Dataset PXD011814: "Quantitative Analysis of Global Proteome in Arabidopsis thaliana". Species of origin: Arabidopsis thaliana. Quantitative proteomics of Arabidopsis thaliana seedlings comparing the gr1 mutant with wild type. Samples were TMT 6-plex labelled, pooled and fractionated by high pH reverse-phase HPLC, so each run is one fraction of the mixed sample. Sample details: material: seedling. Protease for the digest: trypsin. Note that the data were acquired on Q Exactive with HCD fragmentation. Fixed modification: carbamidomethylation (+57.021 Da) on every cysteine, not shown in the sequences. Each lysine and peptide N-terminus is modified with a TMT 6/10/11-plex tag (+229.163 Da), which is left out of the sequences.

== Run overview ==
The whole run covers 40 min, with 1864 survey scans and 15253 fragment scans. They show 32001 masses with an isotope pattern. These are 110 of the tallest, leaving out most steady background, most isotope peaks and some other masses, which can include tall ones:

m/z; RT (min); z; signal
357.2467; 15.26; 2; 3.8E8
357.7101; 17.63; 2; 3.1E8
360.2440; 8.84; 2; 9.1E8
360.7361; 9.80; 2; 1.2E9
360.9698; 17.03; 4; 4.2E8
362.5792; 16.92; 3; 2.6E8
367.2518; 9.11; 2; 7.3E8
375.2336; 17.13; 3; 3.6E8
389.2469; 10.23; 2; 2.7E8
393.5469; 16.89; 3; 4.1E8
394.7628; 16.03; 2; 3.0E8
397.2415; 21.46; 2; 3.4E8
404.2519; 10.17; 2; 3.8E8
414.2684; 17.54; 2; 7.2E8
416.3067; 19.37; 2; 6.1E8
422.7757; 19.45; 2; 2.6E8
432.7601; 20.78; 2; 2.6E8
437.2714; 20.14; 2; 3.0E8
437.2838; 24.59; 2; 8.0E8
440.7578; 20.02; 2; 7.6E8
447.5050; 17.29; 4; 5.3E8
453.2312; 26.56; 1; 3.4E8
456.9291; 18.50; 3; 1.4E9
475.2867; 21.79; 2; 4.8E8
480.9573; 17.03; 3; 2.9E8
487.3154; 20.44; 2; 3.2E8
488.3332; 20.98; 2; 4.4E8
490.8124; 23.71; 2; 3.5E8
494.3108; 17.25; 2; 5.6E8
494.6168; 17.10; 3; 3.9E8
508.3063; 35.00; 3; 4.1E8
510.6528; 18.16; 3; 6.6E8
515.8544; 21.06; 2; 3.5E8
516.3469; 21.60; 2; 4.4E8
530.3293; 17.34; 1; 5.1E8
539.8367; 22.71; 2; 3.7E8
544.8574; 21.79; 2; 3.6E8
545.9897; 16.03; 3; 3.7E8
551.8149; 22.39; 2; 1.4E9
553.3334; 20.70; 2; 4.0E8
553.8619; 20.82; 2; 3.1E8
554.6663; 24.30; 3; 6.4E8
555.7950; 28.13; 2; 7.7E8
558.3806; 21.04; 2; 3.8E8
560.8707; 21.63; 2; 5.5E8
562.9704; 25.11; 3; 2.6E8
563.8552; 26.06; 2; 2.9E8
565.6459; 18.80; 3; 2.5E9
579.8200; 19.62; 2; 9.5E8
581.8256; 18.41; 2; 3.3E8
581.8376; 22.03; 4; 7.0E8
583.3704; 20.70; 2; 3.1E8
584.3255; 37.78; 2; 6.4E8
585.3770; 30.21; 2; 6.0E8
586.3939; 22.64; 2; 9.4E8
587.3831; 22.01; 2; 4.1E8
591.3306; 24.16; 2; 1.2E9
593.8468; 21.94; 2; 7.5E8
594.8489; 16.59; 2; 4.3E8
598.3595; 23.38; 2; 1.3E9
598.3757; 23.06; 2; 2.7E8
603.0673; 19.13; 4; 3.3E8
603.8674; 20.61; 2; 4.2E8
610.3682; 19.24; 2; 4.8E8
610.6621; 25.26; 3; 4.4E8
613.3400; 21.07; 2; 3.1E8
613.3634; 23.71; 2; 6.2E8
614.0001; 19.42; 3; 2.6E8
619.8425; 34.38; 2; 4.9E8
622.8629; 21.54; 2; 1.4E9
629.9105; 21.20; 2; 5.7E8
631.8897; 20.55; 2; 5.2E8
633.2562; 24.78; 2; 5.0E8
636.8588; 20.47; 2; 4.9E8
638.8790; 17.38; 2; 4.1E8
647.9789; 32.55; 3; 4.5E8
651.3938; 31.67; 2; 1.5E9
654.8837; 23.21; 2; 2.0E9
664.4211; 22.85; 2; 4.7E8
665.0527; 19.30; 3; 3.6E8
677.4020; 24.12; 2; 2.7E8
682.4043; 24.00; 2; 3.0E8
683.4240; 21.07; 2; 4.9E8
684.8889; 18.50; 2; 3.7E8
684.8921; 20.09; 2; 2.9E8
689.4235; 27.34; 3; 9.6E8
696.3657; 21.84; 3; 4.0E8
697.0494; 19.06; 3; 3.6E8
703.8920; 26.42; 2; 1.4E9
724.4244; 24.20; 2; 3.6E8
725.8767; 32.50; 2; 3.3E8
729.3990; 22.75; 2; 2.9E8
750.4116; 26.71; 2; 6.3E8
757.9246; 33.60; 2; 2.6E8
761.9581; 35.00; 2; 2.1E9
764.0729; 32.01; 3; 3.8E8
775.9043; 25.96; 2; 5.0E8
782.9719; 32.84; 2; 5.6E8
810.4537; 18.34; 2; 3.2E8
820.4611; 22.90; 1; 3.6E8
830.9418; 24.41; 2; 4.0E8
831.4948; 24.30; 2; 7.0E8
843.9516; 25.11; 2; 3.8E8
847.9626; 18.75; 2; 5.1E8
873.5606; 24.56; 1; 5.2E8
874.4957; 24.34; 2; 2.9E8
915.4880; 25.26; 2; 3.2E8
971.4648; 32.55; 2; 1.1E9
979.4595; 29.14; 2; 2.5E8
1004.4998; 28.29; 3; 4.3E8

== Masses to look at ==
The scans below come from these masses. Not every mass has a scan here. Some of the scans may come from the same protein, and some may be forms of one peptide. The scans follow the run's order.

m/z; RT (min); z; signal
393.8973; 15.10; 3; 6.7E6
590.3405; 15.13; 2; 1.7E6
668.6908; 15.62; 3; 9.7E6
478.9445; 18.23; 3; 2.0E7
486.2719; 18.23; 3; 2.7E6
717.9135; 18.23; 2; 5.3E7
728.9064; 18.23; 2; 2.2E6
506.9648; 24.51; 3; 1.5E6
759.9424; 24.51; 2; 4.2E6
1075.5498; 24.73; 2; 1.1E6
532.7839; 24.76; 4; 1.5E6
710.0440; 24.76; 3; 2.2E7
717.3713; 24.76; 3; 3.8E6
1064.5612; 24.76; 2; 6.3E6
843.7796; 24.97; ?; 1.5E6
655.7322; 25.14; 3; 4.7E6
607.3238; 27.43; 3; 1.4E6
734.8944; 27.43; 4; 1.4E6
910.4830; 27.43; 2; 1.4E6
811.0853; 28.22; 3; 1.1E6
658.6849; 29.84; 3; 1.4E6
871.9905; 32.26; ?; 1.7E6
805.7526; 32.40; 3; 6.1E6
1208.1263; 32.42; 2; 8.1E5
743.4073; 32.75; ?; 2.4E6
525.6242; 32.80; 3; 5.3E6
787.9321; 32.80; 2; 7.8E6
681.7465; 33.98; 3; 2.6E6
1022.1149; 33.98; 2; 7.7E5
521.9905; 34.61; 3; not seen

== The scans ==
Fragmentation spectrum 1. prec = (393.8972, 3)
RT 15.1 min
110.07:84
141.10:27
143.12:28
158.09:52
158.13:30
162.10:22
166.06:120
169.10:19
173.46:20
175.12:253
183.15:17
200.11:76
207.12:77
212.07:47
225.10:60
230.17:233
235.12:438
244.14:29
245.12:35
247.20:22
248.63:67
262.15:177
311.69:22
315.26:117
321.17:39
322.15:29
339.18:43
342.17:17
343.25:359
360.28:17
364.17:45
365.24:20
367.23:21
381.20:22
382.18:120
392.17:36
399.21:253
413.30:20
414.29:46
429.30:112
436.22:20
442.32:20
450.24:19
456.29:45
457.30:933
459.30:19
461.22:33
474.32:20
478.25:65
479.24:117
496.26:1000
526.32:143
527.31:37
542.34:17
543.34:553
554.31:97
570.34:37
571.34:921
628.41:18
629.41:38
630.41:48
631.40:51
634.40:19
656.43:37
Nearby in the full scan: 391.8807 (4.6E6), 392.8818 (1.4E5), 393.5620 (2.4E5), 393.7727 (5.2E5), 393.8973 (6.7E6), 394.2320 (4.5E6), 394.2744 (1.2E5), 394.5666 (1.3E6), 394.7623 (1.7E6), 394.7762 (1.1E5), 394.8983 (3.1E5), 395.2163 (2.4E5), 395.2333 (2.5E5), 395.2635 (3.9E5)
Fragment ions:
| m/z | ion |
|---|---|
| 175.12 | y1 |
| 262.15 | y2 |
| 399.21 | y3 |
| 200.11 | y3++ |
| 496.26 | y4 |
| 248.63 | y4++ |
| 343.25 | b1 |
| 457.30 | b2 |
| 571.34 | b3 |
| 158.09 | y1-NH3 |
| 244.14 | y2-H2O |
| 245.12 | y2-NH3 |
| 381.20 | y3-H2O |
| 382.18 | y3-NH3 |
| 478.25 | y4-H2O |
| 479.24 | y4-NH3 |
| 554.31 | b3-NH3 |
| 315.26 | a1 |
| 429.30 | a2 |
| 543.34 | a3 |
| 207.12 | int PH-CO |
| 225.10 | int HS |
| 235.12 | int PH |
| 322.15 | int PHS |
| 342.17 | int NNI |
| 110.07 | immonium H |
| 230.17 | tag ion |
ID: LNNIPHSR
Probability: 0.99
Alternatives: n/a
Source protein: Adenylate kinase 5, chloroplastic (At5g35170, Q8VYL1)

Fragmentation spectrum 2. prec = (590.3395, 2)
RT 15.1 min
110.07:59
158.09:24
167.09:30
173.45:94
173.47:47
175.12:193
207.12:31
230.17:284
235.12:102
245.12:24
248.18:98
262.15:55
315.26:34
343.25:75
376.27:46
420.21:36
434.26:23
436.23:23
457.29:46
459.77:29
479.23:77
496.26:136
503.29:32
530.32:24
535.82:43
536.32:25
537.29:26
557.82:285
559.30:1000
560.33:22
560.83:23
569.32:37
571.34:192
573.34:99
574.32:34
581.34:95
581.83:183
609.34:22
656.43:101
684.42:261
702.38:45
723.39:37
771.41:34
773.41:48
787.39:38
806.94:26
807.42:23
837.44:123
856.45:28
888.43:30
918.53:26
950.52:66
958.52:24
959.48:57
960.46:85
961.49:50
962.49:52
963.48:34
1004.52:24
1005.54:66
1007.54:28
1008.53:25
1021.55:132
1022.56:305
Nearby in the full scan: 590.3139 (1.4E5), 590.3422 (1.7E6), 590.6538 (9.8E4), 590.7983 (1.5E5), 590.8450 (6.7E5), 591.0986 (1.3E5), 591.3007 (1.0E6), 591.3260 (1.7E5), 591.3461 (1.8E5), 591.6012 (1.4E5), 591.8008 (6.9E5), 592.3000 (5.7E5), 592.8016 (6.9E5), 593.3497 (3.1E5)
The same neutral mass as scan 1, at another charge and at about the same time. Shared peaks include that scan's b1, b2, b3, y1, y2 and y4.
Fragment ions:
| m/z | ion |
|---|---|
| 175.12 | y1 |
| 262.15 | y2 |
| 496.26 | y4 |
| 609.34 | y5 |
| 723.39 | y6 |
| 837.44 | y7 |
| 343.25 | b1 |
| 457.29 | b2 |
| 571.34 | b3 |
| 684.42 | b4 |
| 918.53 | b6 |
| 459.77 | b6++ |
| 503.29 | b7++ |
| 158.09 | y1-NH3 |
| 245.12 | y2-NH3 |
| 479.23 | y4-NH3 |
| 315.26 | a1 |
| 656.43 | a4 |
| 581.34 | p-H2O++ |
| 581.83 | p-NH3++ |
| 110.07 | immonium H |
| 230.17 | tag ion |
ID: LNNIPHSR
Probability: 0.90
Alternatives: n/a
Source protein: Adenylate kinase 5, chloroplastic (At5g35170, Q8VYL1)

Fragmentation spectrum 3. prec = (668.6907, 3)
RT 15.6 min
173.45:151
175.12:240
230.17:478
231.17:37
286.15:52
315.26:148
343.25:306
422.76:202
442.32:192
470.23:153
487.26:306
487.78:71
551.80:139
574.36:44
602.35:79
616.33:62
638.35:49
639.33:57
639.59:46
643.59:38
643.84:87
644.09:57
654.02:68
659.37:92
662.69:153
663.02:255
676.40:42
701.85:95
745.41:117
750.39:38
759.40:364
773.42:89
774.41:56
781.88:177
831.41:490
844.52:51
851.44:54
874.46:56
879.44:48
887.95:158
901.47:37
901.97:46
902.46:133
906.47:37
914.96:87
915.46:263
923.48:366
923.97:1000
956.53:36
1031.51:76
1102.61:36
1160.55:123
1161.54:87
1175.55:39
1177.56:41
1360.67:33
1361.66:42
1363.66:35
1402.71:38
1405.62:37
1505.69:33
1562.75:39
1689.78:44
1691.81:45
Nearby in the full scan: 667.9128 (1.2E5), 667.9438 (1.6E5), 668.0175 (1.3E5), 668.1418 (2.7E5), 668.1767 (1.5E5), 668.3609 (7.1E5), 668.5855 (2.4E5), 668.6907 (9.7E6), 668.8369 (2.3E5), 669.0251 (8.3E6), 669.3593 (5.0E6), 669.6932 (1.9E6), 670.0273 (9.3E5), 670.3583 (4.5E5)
Fragment ions:
| m/z | ion |
|---|---|
| 175.12 | y1 |
| 487.26 | y4 |
| 844.52 | y5 |
| 422.76 | y5++ |
| 1102.61 | y7 |
| 551.80 | y7++ |
| 616.33 | y8++ |
| 1402.71 | y10 |
| 701.85 | y10++ |
| 1562.75 | y11 |
| 781.88 | y11++ |
| 831.41 | y12++ |
| 343.25 | b1 |
| 442.32 | b2 |
| 602.35 | b3 |
| 659.37 | b4 |
| 773.42 | b5 |
| 902.46 | b6 |
| 1031.51 | b7 |
| 1160.55 | b8 |
| 759.40 | b9++ |
| 851.44 | b11++ |
| 286.15 | y2-NH3 |
| 470.23 | y4-NH3 |
| 956.53 | y6-NH3 |
| 906.47 | b12-H2O++ |
| 315.26 | a1 |
| 574.36 | a3 |
| 874.46 | a6 |
| 662.69 | p-H2O+++ |
| 663.02 | p-NH3+++ |
| 230.17 | tag ion |
ID: IVCGNEEEKPSQR
Probability: 0.99
Alternatives: n/a
Source protein: Thiohydroximate-O-sulfate sulfur/sulfate-lyase (nitrile-forming) NSP5 (NSP5, Q93XW5)

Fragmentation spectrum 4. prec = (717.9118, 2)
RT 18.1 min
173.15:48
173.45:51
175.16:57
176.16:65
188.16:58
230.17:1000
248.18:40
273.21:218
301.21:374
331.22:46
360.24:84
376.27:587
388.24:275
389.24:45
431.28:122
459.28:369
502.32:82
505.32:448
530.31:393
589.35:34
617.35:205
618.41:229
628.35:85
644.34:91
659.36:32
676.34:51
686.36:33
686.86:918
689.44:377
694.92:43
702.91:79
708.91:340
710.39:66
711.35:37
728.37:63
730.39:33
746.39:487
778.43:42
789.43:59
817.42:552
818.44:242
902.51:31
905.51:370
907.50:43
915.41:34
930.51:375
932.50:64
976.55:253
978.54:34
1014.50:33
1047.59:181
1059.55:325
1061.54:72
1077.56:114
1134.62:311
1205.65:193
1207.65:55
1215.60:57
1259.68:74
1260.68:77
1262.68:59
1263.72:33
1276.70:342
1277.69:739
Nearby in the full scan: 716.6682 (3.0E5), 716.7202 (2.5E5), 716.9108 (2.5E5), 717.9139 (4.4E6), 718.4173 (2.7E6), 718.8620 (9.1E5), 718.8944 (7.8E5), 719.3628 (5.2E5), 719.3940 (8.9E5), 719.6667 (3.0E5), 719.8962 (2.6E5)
Fragment ions:
| m/z | ion |
|---|---|
| 376.27 | y1 |
| 505.32 | y2 |
| 689.44 | y4 |
| 905.51 | y6 |
| 976.55 | y7 |
| 1047.59 | y8 |
| 1134.62 | y9 |
| 301.21 | b1 |
| 388.24 | b2 |
| 459.28 | b3 |
| 530.31 | b4 |
| 617.35 | b5 |
| 746.39 | b6 |
| 817.42 | b7 |
| 930.51 | b8 |
| 1059.55 | b9 |
| 728.37 | b6-H2O |
| 273.21 | a1 |
| 360.24 | a2 |
| 431.28 | a3 |
| 502.32 | a4 |
| 589.35 | a5 |
| 789.43 | a7 |
| 902.51 | a8 |
| 708.91 | p-H2O++ |
| 230.17 | tag ion |
ID: ASAASEAIEK
Probability: 0.99
Alternatives: n/a
Source protein: Thiosulfate/3-mercaptopyruvate sulfurtransferase 1, mitochondrial (STR1, O64530)

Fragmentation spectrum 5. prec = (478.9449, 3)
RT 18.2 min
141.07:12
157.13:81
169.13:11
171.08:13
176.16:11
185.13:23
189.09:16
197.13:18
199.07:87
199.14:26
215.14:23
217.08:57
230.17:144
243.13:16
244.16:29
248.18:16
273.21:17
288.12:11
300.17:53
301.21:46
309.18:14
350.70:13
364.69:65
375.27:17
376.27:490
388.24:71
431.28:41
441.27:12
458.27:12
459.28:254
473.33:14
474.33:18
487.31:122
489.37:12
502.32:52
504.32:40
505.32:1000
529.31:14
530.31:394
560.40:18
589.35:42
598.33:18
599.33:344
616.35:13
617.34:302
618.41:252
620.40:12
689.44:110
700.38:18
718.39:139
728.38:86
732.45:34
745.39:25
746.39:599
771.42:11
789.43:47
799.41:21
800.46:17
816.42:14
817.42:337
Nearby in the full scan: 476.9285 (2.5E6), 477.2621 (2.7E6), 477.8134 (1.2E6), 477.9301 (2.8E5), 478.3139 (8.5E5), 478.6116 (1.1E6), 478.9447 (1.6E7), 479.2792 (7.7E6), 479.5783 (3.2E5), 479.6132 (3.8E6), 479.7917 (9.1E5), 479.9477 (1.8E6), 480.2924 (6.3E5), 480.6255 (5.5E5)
The same neutral mass as scan 4, at another charge and at about the same time. Shared peaks include scan 4's b3, b4, b5, b6, b7, y1, y2 and y4.
Fragment ions:
| m/z | ion |
|---|---|
| 376.27 | y1 |
| 505.32 | y2 |
| 689.44 | y4 |
| 301.21 | b1 |
| 388.24 | b2 |
| 459.28 | b3 |
| 530.31 | b4 |
| 617.34 | b5 |
| 746.39 | b6 |
| 817.42 | b7 |
| 487.31 | y2-H2O |
| 244.16 | y2-H2O++ |
| 800.46 | y5-H2O |
| 441.27 | b3-H2O |
| 599.33 | b5-H2O |
| 728.38 | b6-H2O |
| 799.41 | b7-H2O |
| 273.21 | a1 |
| 431.28 | a3 |
| 502.32 | a4 |
| 589.35 | a5 |
| 718.39 | a6 |
| 789.43 | a7 |
| 157.13 | int AI-CO |
| 185.13 | int AI |
| 189.09 | int SE-CO |
| 199.07 | int SE-H2O |
| 215.14 | int IE-CO |
| 217.08 | int SE |
| 243.13 | int IE |
| 288.12 | int ASE |
| 230.17 | tag ion |
ID: ASAASEAIEK
Probability: 0.99
Alternatives: n/a
Source protein: Thiosulfate/3-mercaptopyruvate sulfurtransferase 1, mitochondrial (STR1, O64530)

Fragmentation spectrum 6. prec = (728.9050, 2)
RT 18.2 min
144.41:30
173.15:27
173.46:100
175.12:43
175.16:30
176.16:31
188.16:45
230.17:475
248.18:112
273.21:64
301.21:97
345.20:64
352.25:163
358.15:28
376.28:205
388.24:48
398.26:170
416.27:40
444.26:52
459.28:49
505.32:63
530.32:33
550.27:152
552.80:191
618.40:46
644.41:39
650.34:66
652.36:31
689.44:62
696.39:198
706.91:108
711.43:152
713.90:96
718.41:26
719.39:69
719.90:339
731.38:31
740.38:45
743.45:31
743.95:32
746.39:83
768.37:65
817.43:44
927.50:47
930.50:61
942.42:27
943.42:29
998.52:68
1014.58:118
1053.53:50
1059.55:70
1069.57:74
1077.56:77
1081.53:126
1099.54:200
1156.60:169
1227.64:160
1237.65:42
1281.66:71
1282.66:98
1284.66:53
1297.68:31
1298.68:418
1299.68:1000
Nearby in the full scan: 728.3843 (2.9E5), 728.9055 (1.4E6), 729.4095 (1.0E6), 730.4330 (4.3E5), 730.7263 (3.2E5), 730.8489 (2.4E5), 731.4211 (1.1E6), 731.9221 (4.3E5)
Compared with scan 5, the neutral mass is about 21.98 Da heavier. Recurring here: that scan's b1, b2, b3, b4, y1, y2 and y4. Shifted by that mass: scan 5's b6 to 768.37.
Fragment ions:
| m/z | ion |
|---|---|
| 376.28 | y1 |
| 505.32 | y2 |
| 618.40 | y3 |
| 689.44 | y4 |
| 927.50 | y6 |
| 998.52 | y7 |
| 1069.57 | y8 |
| 1156.60 | y9 |
| 301.21 | b1 |
| 388.24 | b2 |
| 459.28 | b3 |
| 530.32 | b4 |
| 768.37 | b6 |
| 1081.53 | b9 |
| 273.21 | a1 |
| 740.38 | a6 |
| 719.90 | p-H2O++ |
| 230.17 | tag ion |
ID: ASAASEAIEK and a sodium ion in place of a proton (+21.982 Da), position not fixed by the fragments
Probability: 0.90
Alternatives: n/a
Source protein: Thiosulfate/3-mercaptopyruvate sulfurtransferase 1, mitochondrial (STR1, O64530)

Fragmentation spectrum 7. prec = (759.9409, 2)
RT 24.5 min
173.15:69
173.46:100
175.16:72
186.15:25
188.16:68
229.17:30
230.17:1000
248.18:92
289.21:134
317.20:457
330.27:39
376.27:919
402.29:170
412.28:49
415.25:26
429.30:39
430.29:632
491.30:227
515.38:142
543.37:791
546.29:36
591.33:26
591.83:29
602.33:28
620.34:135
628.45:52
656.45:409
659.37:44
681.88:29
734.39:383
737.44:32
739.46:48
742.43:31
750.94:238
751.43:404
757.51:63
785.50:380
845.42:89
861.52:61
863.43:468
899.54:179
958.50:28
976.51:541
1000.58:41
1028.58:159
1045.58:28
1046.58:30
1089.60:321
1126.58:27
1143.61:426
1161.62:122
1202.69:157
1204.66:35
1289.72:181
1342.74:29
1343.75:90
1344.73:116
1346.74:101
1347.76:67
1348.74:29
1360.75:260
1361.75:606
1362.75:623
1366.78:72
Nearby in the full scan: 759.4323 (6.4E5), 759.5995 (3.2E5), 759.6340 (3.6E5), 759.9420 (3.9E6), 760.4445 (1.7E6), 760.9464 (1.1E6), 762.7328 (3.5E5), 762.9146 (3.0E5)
Fragment ions:
| m/z | ion |
|---|---|
| 376.27 | y1 |
| 491.30 | y2 |
| 620.34 | y3 |
| 734.39 | y4 |
| 863.43 | y5 |
| 976.51 | y6 |
| 1089.60 | y7 |
| 1202.69 | y8 |
| 317.20 | b1 |
| 430.29 | b2 |
| 543.37 | b3 |
| 656.45 | b4 |
| 785.50 | b5 |
| 899.54 | b6 |
| 1028.58 | b7 |
| 1143.61 | b8 |
| 602.33 | y3-H2O |
| 845.42 | y5-H2O |
| 958.50 | y6-H2O |
| 412.28 | b2-H2O |
| 1126.58 | b8-NH3 |
| 289.21 | a1 |
| 402.29 | a2 |
| 515.38 | a3 |
| 628.45 | a4 |
| 1000.58 | a7 |
| 750.94 | p-H2O++ |
| 751.43 | p-NH3++ |
| 230.17 | tag ion |
ID: SLLLENEDK
Probability: 0.99
Alternatives: n/a
Source protein: 4-alpha-glucanotransferase DPE2 (DPE2, Q8RXD9)

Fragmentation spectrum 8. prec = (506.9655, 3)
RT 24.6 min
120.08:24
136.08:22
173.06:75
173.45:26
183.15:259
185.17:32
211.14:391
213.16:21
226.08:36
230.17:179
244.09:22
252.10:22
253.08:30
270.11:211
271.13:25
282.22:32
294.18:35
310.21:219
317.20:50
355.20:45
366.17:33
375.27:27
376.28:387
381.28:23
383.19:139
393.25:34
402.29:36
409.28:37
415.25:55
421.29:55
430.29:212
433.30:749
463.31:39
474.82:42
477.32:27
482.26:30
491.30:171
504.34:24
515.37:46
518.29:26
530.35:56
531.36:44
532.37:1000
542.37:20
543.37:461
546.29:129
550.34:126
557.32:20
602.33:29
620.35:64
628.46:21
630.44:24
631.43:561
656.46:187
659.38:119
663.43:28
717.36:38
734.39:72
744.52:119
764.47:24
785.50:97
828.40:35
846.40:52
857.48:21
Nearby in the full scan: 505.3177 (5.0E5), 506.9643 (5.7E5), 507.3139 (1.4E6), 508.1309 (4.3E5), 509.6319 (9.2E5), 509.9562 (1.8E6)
The same neutral mass as scan 7, in a different charge state and at about the same time. Shared peaks include that scan's b2, b3, b4, b5, y1, y2, y3 and y4.
Fragment ions:
| m/z | ion |
|---|---|
| 376.28 | y1 |
| 491.30 | y2 |
| 620.35 | y3 |
| 734.39 | y4 |
| 317.20 | b1 |
| 430.29 | b2 |
| 543.37 | b3 |
| 656.46 | b4 |
| 785.50 | b5 |
| 602.33 | y3-H2O |
| 717.36 | y4-NH3 |
| 846.40 | y5-NH3 |
| 402.29 | a2 |
| 515.37 | a3 |
| 628.46 | a4 |
| 230.17 | tag ion |
ID: SLLLENEDK
Probability: 0.99
Alternatives: n/a
Source protein: 4-alpha-glucanotransferase DPE2 (DPE2, Q8RXD9)

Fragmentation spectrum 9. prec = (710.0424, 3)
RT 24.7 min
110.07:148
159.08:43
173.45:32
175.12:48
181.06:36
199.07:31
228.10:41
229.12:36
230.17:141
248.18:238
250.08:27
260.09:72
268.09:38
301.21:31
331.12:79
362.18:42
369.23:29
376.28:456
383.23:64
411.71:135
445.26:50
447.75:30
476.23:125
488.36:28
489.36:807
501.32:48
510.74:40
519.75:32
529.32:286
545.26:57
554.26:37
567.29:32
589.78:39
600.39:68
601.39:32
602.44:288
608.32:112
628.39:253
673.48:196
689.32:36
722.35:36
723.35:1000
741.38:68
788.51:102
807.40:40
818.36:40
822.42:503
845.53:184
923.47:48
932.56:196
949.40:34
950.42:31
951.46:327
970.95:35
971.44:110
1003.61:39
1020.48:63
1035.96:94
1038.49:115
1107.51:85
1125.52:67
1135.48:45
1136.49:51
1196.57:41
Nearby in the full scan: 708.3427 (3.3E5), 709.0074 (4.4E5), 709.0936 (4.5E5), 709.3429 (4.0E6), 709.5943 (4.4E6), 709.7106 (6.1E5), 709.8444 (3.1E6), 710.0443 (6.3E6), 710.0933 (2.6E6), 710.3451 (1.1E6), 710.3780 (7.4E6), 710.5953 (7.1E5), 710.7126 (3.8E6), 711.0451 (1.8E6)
Fragment ions:
| m/z | ion |
|---|---|
| 376.28 | y1 |
| 489.36 | y2 |
| 602.44 | y3 |
| 673.48 | y4 |
| 788.51 | y5 |
| 845.53 | y6 |
| 932.56 | y7 |
| 301.21 | b1 |
| 445.26 | b3 |
| 608.32 | b4 |
| 723.35 | b5 |
| 822.42 | b6 |
| 951.46 | b7 |
| 1038.49 | b8 |
| 1125.52 | b9 |
| 1196.57 | b10 |
| 1020.48 | b8-H2O |
| 1107.51 | b9-H2O |
| 923.47 | a7 |
| 159.08 | int SA |
| 229.12 | int VE |
| 260.09 | int SGD |
| 331.12 | int ASGD |
| 230.17 | tag ion |
ID: ASGYDVESSASGDAILK
Probability: 0.99
Alternatives: n/a
Source protein: Thiosulfate/3-mercaptopyruvate sulfurtransferase 1, mitochondrial (STR1, O64530)

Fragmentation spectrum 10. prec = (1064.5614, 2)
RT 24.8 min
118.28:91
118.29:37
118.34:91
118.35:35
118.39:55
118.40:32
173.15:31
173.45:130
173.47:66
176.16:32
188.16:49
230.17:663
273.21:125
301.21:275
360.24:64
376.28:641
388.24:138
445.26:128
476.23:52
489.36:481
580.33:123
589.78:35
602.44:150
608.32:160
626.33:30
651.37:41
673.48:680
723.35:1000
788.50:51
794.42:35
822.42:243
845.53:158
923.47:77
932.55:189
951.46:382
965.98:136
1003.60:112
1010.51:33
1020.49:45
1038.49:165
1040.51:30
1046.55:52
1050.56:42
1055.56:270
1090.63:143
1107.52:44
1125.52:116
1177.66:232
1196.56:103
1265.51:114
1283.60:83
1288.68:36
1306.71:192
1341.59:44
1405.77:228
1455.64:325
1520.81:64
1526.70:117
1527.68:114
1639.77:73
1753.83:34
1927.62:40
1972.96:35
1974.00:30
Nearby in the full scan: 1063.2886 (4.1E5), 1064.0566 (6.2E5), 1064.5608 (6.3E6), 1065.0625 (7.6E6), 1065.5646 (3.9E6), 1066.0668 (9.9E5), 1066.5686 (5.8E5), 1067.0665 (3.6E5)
Same neutral mass as scan 9, at another charge and at about the same time. Shared peaks include scan 9's b10, y1, y2, y3, y4, y5, y6 and y7.
Fragment ions:
| m/z | ion |
|---|---|
| 376.28 | y1 |
| 489.36 | y2 |
| 602.44 | y3 |
| 673.48 | y4 |
| 788.50 | y5 |
| 845.53 | y6 |
| 932.55 | y7 |
| 1003.60 | y8 |
| 1090.63 | y9 |
| 1177.66 | y10 |
| 1306.71 | y11 |
| 1405.77 | y12 |
| 1520.81 | y13 |
| 301.21 | b1 |
| 388.24 | b2 |
| 445.26 | b3 |
| 608.32 | b4 |
| 723.35 | b5 |
| 822.42 | b6 |
| 951.46 | b7 |
| 1038.49 | b8 |
| 1125.52 | b9 |
| 1196.56 | b10 |
| 1283.60 | b11 |
| 1455.64 | b13 |
| 1639.77 | b15 |
| 580.33 | y10-H2O++ |
| 1288.68 | y11-H2O |
| 1107.52 | b9-H2O |
| 273.21 | a1 |
| 360.24 | a2 |
| 794.42 | a6 |
| 923.47 | a7 |
| 1055.56 | p-H2O++ |
| 230.17 | tag ion |
ID: ASGYDVESSASGDAILK
Probability: 0.99
Alternatives: n/a
Source protein: Thiosulfate/3-mercaptopyruvate sulfurtransferase 1, mitochondrial (STR1, O64530)

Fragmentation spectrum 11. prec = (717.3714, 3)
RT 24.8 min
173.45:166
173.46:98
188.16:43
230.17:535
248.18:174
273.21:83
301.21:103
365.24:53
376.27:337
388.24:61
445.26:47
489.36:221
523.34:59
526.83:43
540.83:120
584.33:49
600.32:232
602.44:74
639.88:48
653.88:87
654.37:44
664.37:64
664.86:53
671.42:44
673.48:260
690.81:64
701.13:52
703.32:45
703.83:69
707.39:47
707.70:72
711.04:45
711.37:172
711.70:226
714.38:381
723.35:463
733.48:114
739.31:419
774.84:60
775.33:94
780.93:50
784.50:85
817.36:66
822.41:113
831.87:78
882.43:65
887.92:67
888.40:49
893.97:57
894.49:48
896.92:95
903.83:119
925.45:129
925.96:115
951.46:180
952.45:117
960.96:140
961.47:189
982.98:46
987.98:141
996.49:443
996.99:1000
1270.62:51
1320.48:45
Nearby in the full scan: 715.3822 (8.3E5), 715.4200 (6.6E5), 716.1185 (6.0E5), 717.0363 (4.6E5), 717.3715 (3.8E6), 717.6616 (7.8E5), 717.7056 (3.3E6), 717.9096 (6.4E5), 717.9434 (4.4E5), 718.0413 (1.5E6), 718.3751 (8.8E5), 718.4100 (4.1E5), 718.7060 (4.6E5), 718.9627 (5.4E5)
Against scan 10, the neutral mass is about 21.98 Da heavier. The peaks in common include scan 10's b3, b5, b6, b7, y1, y2, y3 and y4.
Fragment ions:
| m/z | ion |
|---|---|
| 376.27 | y1 |
| 489.36 | y2 |
| 602.44 | y3 |
| 673.48 | y4 |
| 600.32 | y10++ |
| 664.86 | y11++ |
| 714.38 | y12++ |
| 925.45 | y16++ |
| 301.21 | b1 |
| 388.24 | b2 |
| 445.26 | b3 |
| 723.35 | b5 |
| 822.41 | b6 |
| 951.46 | b7 |
| 273.21 | a1 |
| 711.37 | p-H2O+++ |
| 711.70 | p-NH3+++ |
| 230.17 | tag ion |
ID: ASGYDVESSASGDAILK and a sodium ion in place of a proton (+21.982 Da), position not fixed by the fragments
Probability: 0.90
Alternatives: n/a
Source protein: Thiosulfate/3-mercaptopyruvate sulfurtransferase 1, mitochondrial (STR1, O64530)

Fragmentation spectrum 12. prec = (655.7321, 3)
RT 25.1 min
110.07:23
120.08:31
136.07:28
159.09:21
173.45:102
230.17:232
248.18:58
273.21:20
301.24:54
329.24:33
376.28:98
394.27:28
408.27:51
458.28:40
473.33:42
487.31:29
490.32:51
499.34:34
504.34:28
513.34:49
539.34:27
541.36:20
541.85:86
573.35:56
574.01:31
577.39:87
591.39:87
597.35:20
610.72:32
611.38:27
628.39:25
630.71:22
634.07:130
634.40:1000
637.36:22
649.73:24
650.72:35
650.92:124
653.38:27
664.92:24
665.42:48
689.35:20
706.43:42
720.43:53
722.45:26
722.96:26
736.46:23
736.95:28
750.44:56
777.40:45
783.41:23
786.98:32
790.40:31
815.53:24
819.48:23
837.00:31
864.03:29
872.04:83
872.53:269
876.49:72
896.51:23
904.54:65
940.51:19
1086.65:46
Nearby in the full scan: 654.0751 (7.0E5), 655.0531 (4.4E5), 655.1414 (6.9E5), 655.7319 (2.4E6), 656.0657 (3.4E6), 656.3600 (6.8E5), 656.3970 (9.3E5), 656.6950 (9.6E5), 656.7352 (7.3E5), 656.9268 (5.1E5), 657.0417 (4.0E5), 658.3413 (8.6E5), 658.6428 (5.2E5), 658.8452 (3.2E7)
Fragment ions:
| m/z | ion |
|---|---|
| 376.28 | y1 |
| 490.32 | y2 |
| 637.36 | y3 |
| 940.51 | y6 |
| 329.24 | b1 |
| 458.28 | b2 |
| 815.53 | b3 |
| 408.27 | b3++ |
| 513.34 | b5++ |
| 541.85 | b6++ |
| 591.39 | b7++ |
| 664.92 | b8++ |
| 573.35 | y3-CH4SO |
| 1086.65 | y8-CH4SO |
| 504.34 | b5-H2O++ |
| 301.24 | a1 |
| 634.40 | p-CH4SO+++ |
| 649.73 | p-H2O+++ |
| 120.08 | immonium F |
| 230.17 | tag ion |
ID: VEKPLGVFM[Oxidation]NK
Probability: 0.99
Alternatives: n/a
Source protein: 4-alpha-glucanotransferase DPE2 (DPE2, Q8RXD9)

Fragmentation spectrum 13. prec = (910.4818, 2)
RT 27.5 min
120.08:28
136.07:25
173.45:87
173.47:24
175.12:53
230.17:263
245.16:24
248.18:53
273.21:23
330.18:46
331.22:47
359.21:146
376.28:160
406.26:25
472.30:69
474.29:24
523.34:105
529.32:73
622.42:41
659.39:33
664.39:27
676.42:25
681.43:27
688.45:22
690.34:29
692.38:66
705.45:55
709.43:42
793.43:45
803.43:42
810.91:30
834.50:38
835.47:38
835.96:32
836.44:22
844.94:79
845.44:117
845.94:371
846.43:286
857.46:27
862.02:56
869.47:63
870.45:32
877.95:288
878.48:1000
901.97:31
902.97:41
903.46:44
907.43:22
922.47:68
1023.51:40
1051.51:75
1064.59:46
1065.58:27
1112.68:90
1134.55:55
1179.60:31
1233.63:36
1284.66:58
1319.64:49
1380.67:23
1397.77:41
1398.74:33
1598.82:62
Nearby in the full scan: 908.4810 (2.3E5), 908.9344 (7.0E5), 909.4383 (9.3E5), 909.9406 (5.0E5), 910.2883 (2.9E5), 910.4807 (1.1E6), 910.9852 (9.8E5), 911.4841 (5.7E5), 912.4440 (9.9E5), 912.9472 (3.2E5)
Fragment ions:
| m/z | ion |
|---|---|
| 376.28 | y1 |
| 523.34 | y2 |
| 622.42 | y3 |
| 359.21 | b1 |
| 472.30 | b2 |
| 529.32 | b3 |
| 692.38 | b4 |
| 793.43 | b5 |
| 922.47 | b6 |
| 1051.51 | b7 |
| 705.45 | y4-CH4SO |
| 1284.66 | y9-CH4SO |
| 1134.55 | b8-CH4SO |
| 331.22 | a1 |
| 664.39 | a4 |
| 878.48 | p-CH4SO++ |
| 901.97 | p-NH3++ |
| 120.08 | immonium F |
| 136.07 | immonium Y |
| 230.17 | tag ion |
ID: ELGYTEEM[Oxidation]VFK
Probability: 0.99
Alternatives: n/a
Source protein: NADH-cytochrome b5 reductase-like protein (CBR2, P83291)

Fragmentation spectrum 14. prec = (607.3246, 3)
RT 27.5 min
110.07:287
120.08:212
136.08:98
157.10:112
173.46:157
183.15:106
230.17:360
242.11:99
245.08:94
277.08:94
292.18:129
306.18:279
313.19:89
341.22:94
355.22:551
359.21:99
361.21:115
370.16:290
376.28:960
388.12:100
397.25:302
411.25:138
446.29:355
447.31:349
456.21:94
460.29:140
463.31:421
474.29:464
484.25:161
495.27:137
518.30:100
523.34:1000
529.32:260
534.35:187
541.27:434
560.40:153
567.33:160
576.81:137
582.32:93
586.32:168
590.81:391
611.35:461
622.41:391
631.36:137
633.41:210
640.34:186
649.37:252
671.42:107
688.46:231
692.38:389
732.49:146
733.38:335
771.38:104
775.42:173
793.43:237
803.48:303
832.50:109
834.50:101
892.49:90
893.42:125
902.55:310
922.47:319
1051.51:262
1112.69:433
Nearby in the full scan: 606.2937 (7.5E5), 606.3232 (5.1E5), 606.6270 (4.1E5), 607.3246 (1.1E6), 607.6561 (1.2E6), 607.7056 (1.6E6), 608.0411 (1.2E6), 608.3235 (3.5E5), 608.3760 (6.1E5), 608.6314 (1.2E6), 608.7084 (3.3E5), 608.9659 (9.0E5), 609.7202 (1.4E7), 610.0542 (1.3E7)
The same neutral mass as scan 13, at another charge and at about the same time. Shared peaks include scan 13's b3, b4, b5, b6, b7, y1, y2 and y3.
Fragment ions:
| m/z | ion |
|---|---|
| 376.28 | y1 |
| 523.34 | y2 |
| 622.41 | y3 |
| 529.32 | b3 |
| 692.38 | b4 |
| 793.43 | b5 |
| 922.47 | b6 |
| 1051.51 | b7 |
| 834.50 | y5-CH4SO |
| 775.42 | b5-H2O |
| 120.08 | immonium F |
| 136.08 | immonium Y |
| 230.17 | tag ion |
ID: ELGYTEEM[Oxidation]VFK
Probability: 0.99
Alternatives: n/a
Source protein: NADH-cytochrome b5 reductase-like protein (CBR2, P83291)

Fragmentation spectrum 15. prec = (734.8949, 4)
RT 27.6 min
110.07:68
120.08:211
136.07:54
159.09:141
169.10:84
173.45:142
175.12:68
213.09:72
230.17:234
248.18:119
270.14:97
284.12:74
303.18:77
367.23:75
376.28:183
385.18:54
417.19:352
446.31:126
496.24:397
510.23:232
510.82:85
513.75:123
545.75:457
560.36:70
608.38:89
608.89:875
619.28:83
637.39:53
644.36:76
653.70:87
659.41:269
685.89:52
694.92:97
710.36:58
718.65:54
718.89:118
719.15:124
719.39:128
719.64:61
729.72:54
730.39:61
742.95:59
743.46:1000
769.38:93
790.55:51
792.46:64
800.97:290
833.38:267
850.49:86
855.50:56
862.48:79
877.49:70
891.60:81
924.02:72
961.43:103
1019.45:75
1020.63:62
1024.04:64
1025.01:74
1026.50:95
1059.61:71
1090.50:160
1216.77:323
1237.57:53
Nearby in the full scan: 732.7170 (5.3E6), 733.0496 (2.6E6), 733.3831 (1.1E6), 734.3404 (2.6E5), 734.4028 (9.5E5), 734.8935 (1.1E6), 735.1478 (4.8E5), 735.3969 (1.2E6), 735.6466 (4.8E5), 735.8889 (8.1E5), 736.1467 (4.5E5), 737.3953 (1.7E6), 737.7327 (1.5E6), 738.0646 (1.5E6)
Fragment ions:
| m/z | ion |
|---|---|
| 376.28 | y1 |
| 790.55 | y3 |
| 891.60 | y4 |
| 446.31 | y4++ |
| 1020.63 | y5 |
| 510.82 | y5++ |
| 560.36 | y6++ |
| 1216.77 | y7 |
| 608.89 | y7++ |
| 659.41 | y8++ |
| 694.92 | y9++ |
| 743.46 | y10++ |
| 800.97 | y11++ |
| 850.49 | y12++ |
| 924.02 | y13++ |
| 367.23 | b1 |
| 833.38 | b5 |
| 417.19 | b5++ |
| 1019.45 | b6 |
| 510.23 | b6++ |
| 1090.50 | b7 |
| 545.75 | b7++ |
| 1237.57 | b8 |
| 619.28 | b8++ |
| 792.46 | y11-NH3++ |
| 769.38 | b5-CH4SO |
| 1026.50 | b7-CH4SO |
| 718.89 | p-CH4SO++++ |
| 730.39 | p-H2O++++ |
| 169.10 | int PA |
| 213.09 | int DP |
| 270.14 | int PAT |
| 284.12 | int DPA |
| 110.07 | immonium H |
| 120.08 | immonium F |
| 159.09 | immonium W |
| 230.17 | tag ion |
ID: HFGM[Oxidation]DWAFVDPATPVETGKK
Probability: 0.99
Alternatives: n/a
Source protein: UPF0548 protein At2g17695 (At2g17695, Q8GXB1)

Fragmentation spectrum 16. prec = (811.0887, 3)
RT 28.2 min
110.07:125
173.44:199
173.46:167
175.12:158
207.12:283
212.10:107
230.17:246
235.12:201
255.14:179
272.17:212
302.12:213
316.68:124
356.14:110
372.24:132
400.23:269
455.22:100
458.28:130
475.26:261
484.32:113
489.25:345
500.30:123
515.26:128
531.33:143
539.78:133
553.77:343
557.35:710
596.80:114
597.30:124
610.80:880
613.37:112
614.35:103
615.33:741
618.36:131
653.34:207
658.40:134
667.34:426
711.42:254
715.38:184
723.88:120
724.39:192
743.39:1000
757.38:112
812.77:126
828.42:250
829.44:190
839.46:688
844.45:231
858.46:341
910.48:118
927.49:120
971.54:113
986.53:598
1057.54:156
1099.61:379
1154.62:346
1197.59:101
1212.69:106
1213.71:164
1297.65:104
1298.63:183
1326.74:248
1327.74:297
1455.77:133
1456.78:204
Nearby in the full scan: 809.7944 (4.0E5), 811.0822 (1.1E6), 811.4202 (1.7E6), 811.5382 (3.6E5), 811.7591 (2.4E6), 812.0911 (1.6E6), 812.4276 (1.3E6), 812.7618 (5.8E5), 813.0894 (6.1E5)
Fragment ions:
| m/z | ion |
|---|---|
| 175.12 | y1 |
| 272.17 | y2 |
| 400.23 | y4 |
| 515.26 | y5 |
| 757.38 | y7 |
| 828.42 | y8 |
| 927.49 | y9 |
| 458.28 | b2 |
| 557.35 | b3 |
| 711.42 | b5 |
| 858.46 | b6 |
| 971.54 | b7 |
| 255.14 | y2-NH3 |
| 230.17 | tag ion |
ID: EVVPGM[Oxidation]IVTGM[Oxidation]EVAEIDGAPR
Probability: 0.99
Alternatives: n/a
Source protein: Thiamine thiazole synthase, chloroplastic (THI1, Q38814)

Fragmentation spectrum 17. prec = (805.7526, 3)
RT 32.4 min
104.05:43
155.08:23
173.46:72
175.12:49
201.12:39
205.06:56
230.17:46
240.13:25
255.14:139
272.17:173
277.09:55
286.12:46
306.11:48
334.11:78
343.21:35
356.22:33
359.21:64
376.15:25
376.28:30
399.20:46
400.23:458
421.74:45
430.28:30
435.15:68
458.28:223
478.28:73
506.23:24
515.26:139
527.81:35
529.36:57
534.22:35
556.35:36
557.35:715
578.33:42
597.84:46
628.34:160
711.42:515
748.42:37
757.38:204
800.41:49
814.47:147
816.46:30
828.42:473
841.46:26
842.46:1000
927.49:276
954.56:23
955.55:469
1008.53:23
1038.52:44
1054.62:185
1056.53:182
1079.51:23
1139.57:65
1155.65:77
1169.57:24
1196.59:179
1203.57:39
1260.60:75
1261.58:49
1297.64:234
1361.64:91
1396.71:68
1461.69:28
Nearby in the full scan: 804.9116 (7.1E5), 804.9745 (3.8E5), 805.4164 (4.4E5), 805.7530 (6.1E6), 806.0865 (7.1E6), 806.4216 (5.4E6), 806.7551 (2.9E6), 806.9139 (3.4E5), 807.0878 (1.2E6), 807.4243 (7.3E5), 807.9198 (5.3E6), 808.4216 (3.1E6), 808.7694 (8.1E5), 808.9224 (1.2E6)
Relative to scan 16, this peptide measures about 16.01 Da lighter. Shared peaks include scan 16's b5, y1, y2, y4, y5, y7, y8 and y9. Moved by the same mass: that scan's b6 to 842.46, b7 to 955.55.
Fragment ions:
| m/z | ion |
|---|---|
| 175.12 | y1 |
| 272.17 | y2 |
| 343.21 | y3 |
| 400.23 | y4 |
| 515.26 | y5 |
| 628.34 | y6 |
| 757.38 | y7 |
| 828.42 | y8 |
| 927.49 | y9 |
| 1056.53 | y10 |
| 1203.57 | y11 |
| 1260.60 | y12 |
| 1361.64 | y13 |
| 359.21 | b1 |
| 458.28 | b2 |
| 557.35 | b3 |
| 711.42 | b5 |
| 842.46 | b6 |
| 955.55 | b7 |
| 1054.62 | b8 |
| 255.14 | y2-NH3 |
| 1038.52 | y10-H2O |
| 1139.57 | y11-CH4SO |
| 1196.59 | y12-CH4SO |
| 1297.64 | y13-CH4SO |
| 1396.71 | y14-CH4SO |
| 430.28 | a2 |
| 529.36 | a3 |
| 814.47 | a6 |
| 155.08 | int PG |
| 201.12 | int VT |
| 205.06 | int GM[Oxidation] |
| 277.09 | int M[Oxidation]E |
| 286.12 | int PGM |
| 306.11 | int TGM[Oxidation] |
| 334.11 | int GM[Oxidation]E |
| 376.15 | int M[Oxidation]EV |
| 399.20 | int PGMI |
| 435.15 | int TGM[Oxidation]E |
| 104.05 | immonium M |
| 230.17 | tag ion |
ID: EVVPGMIVTGM[Oxidation]EVAEIDGAPR
Probability: 0.99
Alternatives: n/a
Source protein: Thiamine thiazole synthase, chloroplastic (THI1, Q38814)

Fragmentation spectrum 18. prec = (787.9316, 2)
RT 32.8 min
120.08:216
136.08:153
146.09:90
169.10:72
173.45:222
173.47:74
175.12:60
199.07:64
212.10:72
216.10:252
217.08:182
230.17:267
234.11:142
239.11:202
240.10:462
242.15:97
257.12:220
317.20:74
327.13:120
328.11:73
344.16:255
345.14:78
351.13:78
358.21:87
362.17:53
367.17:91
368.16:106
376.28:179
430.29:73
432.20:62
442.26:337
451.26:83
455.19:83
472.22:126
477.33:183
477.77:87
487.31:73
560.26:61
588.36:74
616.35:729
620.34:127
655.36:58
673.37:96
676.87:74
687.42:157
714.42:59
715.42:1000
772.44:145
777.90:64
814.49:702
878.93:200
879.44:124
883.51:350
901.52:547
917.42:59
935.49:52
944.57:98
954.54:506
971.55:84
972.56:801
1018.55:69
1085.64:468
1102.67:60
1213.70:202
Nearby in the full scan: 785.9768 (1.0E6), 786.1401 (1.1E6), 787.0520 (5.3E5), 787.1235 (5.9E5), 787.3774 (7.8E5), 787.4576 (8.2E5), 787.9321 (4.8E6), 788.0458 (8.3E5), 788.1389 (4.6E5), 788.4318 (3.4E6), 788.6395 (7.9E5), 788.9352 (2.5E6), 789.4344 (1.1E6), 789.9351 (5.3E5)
Fragment ions:
| m/z | ion |
|---|---|
| 234.11 | y2 |
| 362.17 | y3 |
| 317.20 | b1 |
| 430.29 | b2 |
| 487.31 | b3 |
| 616.35 | b4 |
| 715.42 | b5 |
| 814.49 | b6 |
| 901.52 | b7 |
| 972.56 | b8 |
| 1085.64 | b9 |
| 1213.70 | b10 |
| 216.10 | y2-H2O |
| 217.08 | y2-NH3 |
| 344.16 | y3-H2O |
| 345.14 | y3-NH3 |
| 472.22 | y4-H2O |
| 883.51 | b7-H2O |
| 954.54 | b8-H2O |
| 588.36 | a4 |
| 944.57 | a8 |
| 242.15 | int IQ |
| 257.12 | int QQ |
| 230.17 | tag ion |
ID: SIGEVVSAIQQQS
Probability: 0.99
Alternatives: n/a
Source protein: Methylthioribose kinase (MTK, Q9C6D2)

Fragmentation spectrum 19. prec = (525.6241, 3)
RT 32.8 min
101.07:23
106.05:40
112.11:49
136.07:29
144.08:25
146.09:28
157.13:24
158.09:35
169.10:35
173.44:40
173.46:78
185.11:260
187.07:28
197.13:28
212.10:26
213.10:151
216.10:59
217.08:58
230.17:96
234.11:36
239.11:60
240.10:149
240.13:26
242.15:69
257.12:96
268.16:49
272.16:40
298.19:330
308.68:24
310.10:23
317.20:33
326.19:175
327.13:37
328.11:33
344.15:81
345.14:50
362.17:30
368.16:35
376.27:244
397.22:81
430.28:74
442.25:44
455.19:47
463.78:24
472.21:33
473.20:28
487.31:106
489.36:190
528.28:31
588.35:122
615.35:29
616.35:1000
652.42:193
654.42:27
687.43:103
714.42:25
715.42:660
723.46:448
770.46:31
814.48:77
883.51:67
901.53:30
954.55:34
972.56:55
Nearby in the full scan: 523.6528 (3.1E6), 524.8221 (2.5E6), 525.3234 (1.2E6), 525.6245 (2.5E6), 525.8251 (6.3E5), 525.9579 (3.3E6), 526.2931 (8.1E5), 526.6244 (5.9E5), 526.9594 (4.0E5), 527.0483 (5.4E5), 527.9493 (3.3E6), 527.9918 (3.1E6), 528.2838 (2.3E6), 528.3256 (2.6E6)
Same neutral mass as scan 18, in a different charge state and at about the same time. Recurring here: scan 18's b3, b4, b5, b6, b7, b8, y2 and y3.
Fragment ions:
| m/z | ion |
|---|---|
| 106.05 | y1 |
| 234.11 | y2 |
| 362.17 | y3 |
| 317.20 | b1 |
| 430.28 | b2 |
| 487.31 | b3 |
| 616.35 | b4 |
| 715.42 | b5 |
| 814.48 | b6 |
| 901.53 | b7 |
| 972.56 | b8 |
| 216.10 | y2-H2O |
| 217.08 | y2-NH3 |
| 344.15 | y3-H2O |
| 345.14 | y3-NH3 |
| 472.21 | y4-H2O |
| 473.20 | y4-NH3 |
| 883.51 | b7-H2O |
| 954.55 | b8-H2O |
| 588.35 | a4 |
| 687.43 | a5 |
| 187.07 | int GE |
| 242.15 | int IQ |
| 257.12 | int QQ |
| 272.16 | int SAI |
| 101.07 | immonium Q |
| 230.17 | tag ion |
ID: SIGEVVSAIQQQS
Probability: 0.99
Alternatives: n/a
Source protein: Methylthioribose kinase (MTK, Q9C6D2)

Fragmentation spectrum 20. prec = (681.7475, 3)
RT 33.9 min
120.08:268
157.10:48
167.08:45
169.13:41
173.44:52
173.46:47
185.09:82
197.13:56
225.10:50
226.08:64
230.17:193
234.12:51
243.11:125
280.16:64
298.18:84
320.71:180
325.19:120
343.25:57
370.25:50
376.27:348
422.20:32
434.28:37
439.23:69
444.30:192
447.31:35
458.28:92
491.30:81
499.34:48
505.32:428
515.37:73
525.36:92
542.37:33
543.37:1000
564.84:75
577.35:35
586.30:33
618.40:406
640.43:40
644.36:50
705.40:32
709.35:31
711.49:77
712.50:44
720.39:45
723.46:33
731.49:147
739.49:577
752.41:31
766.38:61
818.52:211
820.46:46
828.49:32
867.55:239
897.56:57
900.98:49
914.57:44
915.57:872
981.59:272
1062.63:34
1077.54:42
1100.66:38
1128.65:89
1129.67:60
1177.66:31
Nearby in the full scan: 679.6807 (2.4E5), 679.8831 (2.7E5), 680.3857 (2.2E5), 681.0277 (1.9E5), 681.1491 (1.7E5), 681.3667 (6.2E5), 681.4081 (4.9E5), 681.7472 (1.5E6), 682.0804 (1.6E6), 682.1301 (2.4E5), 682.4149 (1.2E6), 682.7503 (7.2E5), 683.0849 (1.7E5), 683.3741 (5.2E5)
Fragment ions:
| m/z | ion |
|---|---|
| 376.27 | y1 |
| 505.32 | y2 |
| 618.40 | y3 |
| 731.49 | y4 |
| 818.52 | y5 |
| 915.57 | y6 |
| 458.28 | y6++ |
| 1062.63 | y7 |
| 343.25 | b1 |
| 444.30 | b2 |
| 543.37 | b3 |
| 640.43 | b4 |
| 739.49 | b5 |
| 867.55 | b6 |
| 981.59 | b7 |
| 1128.65 | b8 |
| 897.56 | y6-H2O |
| 644.36 | y9-NH3++ |
| 525.36 | b3-H2O |
| 515.37 | a3 |
| 1100.66 | a8 |
| 157.10 | int PS-CO |
| 167.08 | int PS-H2O |
| 169.13 | int VP-CO |
| 185.09 | int PS |
| 197.13 | int VP |
| 243.11 | int QN |
| 280.16 | int TVP-H2O |
| 298.18 | int TVP |
| 325.19 | int PVQ |
| 439.23 | int PVQN |
| 586.30 | int PVQNF |
| 120.08 | immonium F |
| 230.17 | tag ion |
ID: LTVPVQNFPSLLEK
Probability: 0.99
Alternatives: n/a
Source protein: U1-type domain-containing protein (Q8LDC0)

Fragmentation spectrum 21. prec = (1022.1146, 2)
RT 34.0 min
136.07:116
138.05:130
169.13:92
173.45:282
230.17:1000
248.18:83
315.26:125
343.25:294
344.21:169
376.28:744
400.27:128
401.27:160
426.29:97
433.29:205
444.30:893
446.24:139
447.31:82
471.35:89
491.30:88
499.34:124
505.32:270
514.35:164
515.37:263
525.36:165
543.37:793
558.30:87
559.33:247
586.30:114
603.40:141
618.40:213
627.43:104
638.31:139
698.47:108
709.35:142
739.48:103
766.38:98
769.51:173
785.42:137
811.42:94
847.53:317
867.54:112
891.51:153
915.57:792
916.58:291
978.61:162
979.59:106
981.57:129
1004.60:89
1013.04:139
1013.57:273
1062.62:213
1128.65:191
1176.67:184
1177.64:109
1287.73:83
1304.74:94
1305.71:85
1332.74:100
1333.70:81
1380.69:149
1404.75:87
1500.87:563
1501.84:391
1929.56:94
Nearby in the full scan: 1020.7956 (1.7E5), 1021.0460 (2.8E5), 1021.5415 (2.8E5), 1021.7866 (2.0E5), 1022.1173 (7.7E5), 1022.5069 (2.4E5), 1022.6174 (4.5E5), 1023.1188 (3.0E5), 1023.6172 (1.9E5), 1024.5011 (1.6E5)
Same neutral mass as scan 20, in a different charge state and at about the same time. Shared peaks include scan 20's b3, b5, b6, b8, y1, y2, y3 and y6.
Fragment ions:
| m/z | ion |
|---|---|
| 376.28 | y1 |
| 505.32 | y2 |
| 618.40 | y3 |
| 915.57 | y6 |
| 1176.67 | y8 |
| 1304.74 | y9 |
| 1500.87 | y11 |
| 343.25 | b1 |
| 444.30 | b2 |
| 543.37 | b3 |
| 739.48 | b5 |
| 867.54 | b6 |
| 1128.65 | b8 |
| 1287.73 | y9-NH3 |
| 426.29 | b2-H2O |
| 525.36 | b3-H2O |
| 315.26 | a1 |
| 515.37 | a3 |
| 586.30 | int PVQNF |
| 230.17 | tag ion |
ID: LTVPVQNFPSLLEK
Probability: 0.99
Alternatives: n/a
Source protein: U1-type domain-containing protein (Q8LDC0)

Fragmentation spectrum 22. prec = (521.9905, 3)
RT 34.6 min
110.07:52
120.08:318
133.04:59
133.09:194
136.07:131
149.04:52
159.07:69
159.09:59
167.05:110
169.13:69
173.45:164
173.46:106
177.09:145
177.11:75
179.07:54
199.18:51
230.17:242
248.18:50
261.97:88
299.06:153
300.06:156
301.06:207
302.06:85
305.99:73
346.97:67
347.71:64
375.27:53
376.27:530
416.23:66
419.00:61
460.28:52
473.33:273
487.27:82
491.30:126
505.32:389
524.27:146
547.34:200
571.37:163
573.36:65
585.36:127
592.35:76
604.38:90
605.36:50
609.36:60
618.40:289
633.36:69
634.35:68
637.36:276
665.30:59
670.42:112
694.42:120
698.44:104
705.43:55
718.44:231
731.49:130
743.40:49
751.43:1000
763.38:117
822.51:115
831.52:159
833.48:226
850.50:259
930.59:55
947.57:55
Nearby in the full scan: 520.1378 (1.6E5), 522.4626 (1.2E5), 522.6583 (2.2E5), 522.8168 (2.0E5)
Fragment ions:
| m/z | ion |
|---|---|
| 376.27 | y1 |
| 505.32 | y2 |
| 618.40 | y3 |
| 731.49 | y4 |
| 524.27 | b2 |
| 637.36 | b3 |
| 833.48 | b5 |
| 585.36 | y8-H2O++ |
| 460.28 | b2-CH4SO |
| 573.36 | b3-CH4SO |
| 609.36 | a3 |
| 120.08 | immonium F |
| 230.17 | tag ion |
ID: FM[Oxidation]LPVLLEK
Probability: 0.99
Alternatives: n/a
Source protein: Protein MOR1 (MOR1, Q94FN2)

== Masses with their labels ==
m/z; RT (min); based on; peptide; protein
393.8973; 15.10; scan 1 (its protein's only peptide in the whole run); LNNIPHSR; At5g35170 (rests on one peptide)
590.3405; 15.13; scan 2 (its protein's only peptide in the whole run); LNNIPHSR; At5g35170 (rests on one peptide)
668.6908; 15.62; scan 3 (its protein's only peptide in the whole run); IVCGNEEEKPSQR; NSP5 (rests on one peptide)
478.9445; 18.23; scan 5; ASAASEAIEK; STR1
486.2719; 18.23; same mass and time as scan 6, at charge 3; ASAASEAIEK + a sodium ion in place of a proton (+21.982 Da) (site open); STR1
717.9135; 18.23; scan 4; ASAASEAIEK; STR1
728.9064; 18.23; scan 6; ASAASEAIEK + a sodium ion in place of a proton (+21.982 Da) (site open); STR1
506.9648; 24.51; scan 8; SLLLENEDK; DPE2
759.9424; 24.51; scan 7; SLLLENEDK; DPE2
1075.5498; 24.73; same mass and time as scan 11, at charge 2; ASGYDVESSASGDAILK, carrying a sodium ion in place of a proton (+21.982 Da) at an undetermined site; STR1
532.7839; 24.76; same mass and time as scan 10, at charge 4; ASGYDVESSASGDAILK; STR1
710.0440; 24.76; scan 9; ASGYDVESSASGDAILK; STR1
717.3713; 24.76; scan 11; ASGYDVESSASGDAILK with a sodium ion in place of a proton (+21.982 Da); the site is not settled; STR1
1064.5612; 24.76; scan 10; ASGYDVESSASGDAILK; STR1
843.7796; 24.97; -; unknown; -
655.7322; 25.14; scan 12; VEKPLGVFM[Oxidation]NK; DPE2
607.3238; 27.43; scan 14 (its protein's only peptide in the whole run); ELGYTEEM[Oxidation]VFK; CBR2 (rests on one peptide)
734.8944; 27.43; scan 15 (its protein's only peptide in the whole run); HFGM[Oxidation]DWAFVDPATPVETGKK; At2g17695 (rests on one peptide)
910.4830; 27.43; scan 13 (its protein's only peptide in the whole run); ELGYTEEM[Oxidation]VFK; CBR2 (rests on one peptide)
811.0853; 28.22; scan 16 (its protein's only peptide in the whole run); EVVPGM[Oxidation]IVTGM[Oxidation]EVAEIDGAPR; THI1 (rests on one peptide)
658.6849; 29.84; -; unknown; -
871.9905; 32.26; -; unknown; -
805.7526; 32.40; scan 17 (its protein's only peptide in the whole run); EVVPGMIVTGM[Oxidation]EVAEIDGAPR; THI1 (rests on one peptide)
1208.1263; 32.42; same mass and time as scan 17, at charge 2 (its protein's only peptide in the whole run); EVVPGMIVTGM[Oxidation]EVAEIDGAPR; THI1 (rests on one peptide)
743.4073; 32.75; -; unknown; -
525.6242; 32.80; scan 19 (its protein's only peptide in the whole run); SIGEVVSAIQQQS; MTK (rests on one peptide)
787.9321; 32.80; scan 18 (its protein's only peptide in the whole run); SIGEVVSAIQQQS; MTK (rests on one peptide)
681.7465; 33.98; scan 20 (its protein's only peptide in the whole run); LTVPVQNFPSLLEK; U1-type domain-containing protein (Q8LDC0) (rests on one peptide)
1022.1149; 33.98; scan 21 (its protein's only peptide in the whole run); LTVPVQNFPSLLEK; U1-type domain-containing protein (Q8LDC0) (rests on one peptide)
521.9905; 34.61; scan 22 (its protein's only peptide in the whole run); FM[Oxidation]LPVLLEK; MOR1 (rests on one peptide)

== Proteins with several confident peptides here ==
- Scans 4, 5, 6, 9, 10 and 11: 2 peptides of Thiosulfate/3-mercaptopyruvate sulfurtransferase 1, mitochondrial (STR1, O64530). These scans cover residues 201-227 of its 379 residues.
- Scans 7, 8 and 12: 2 peptides of 4-alpha-glucanotransferase DPE2 (DPE2, Q8RXD9). These scans cover residues 146-156 and 665-673 of its 955 residues.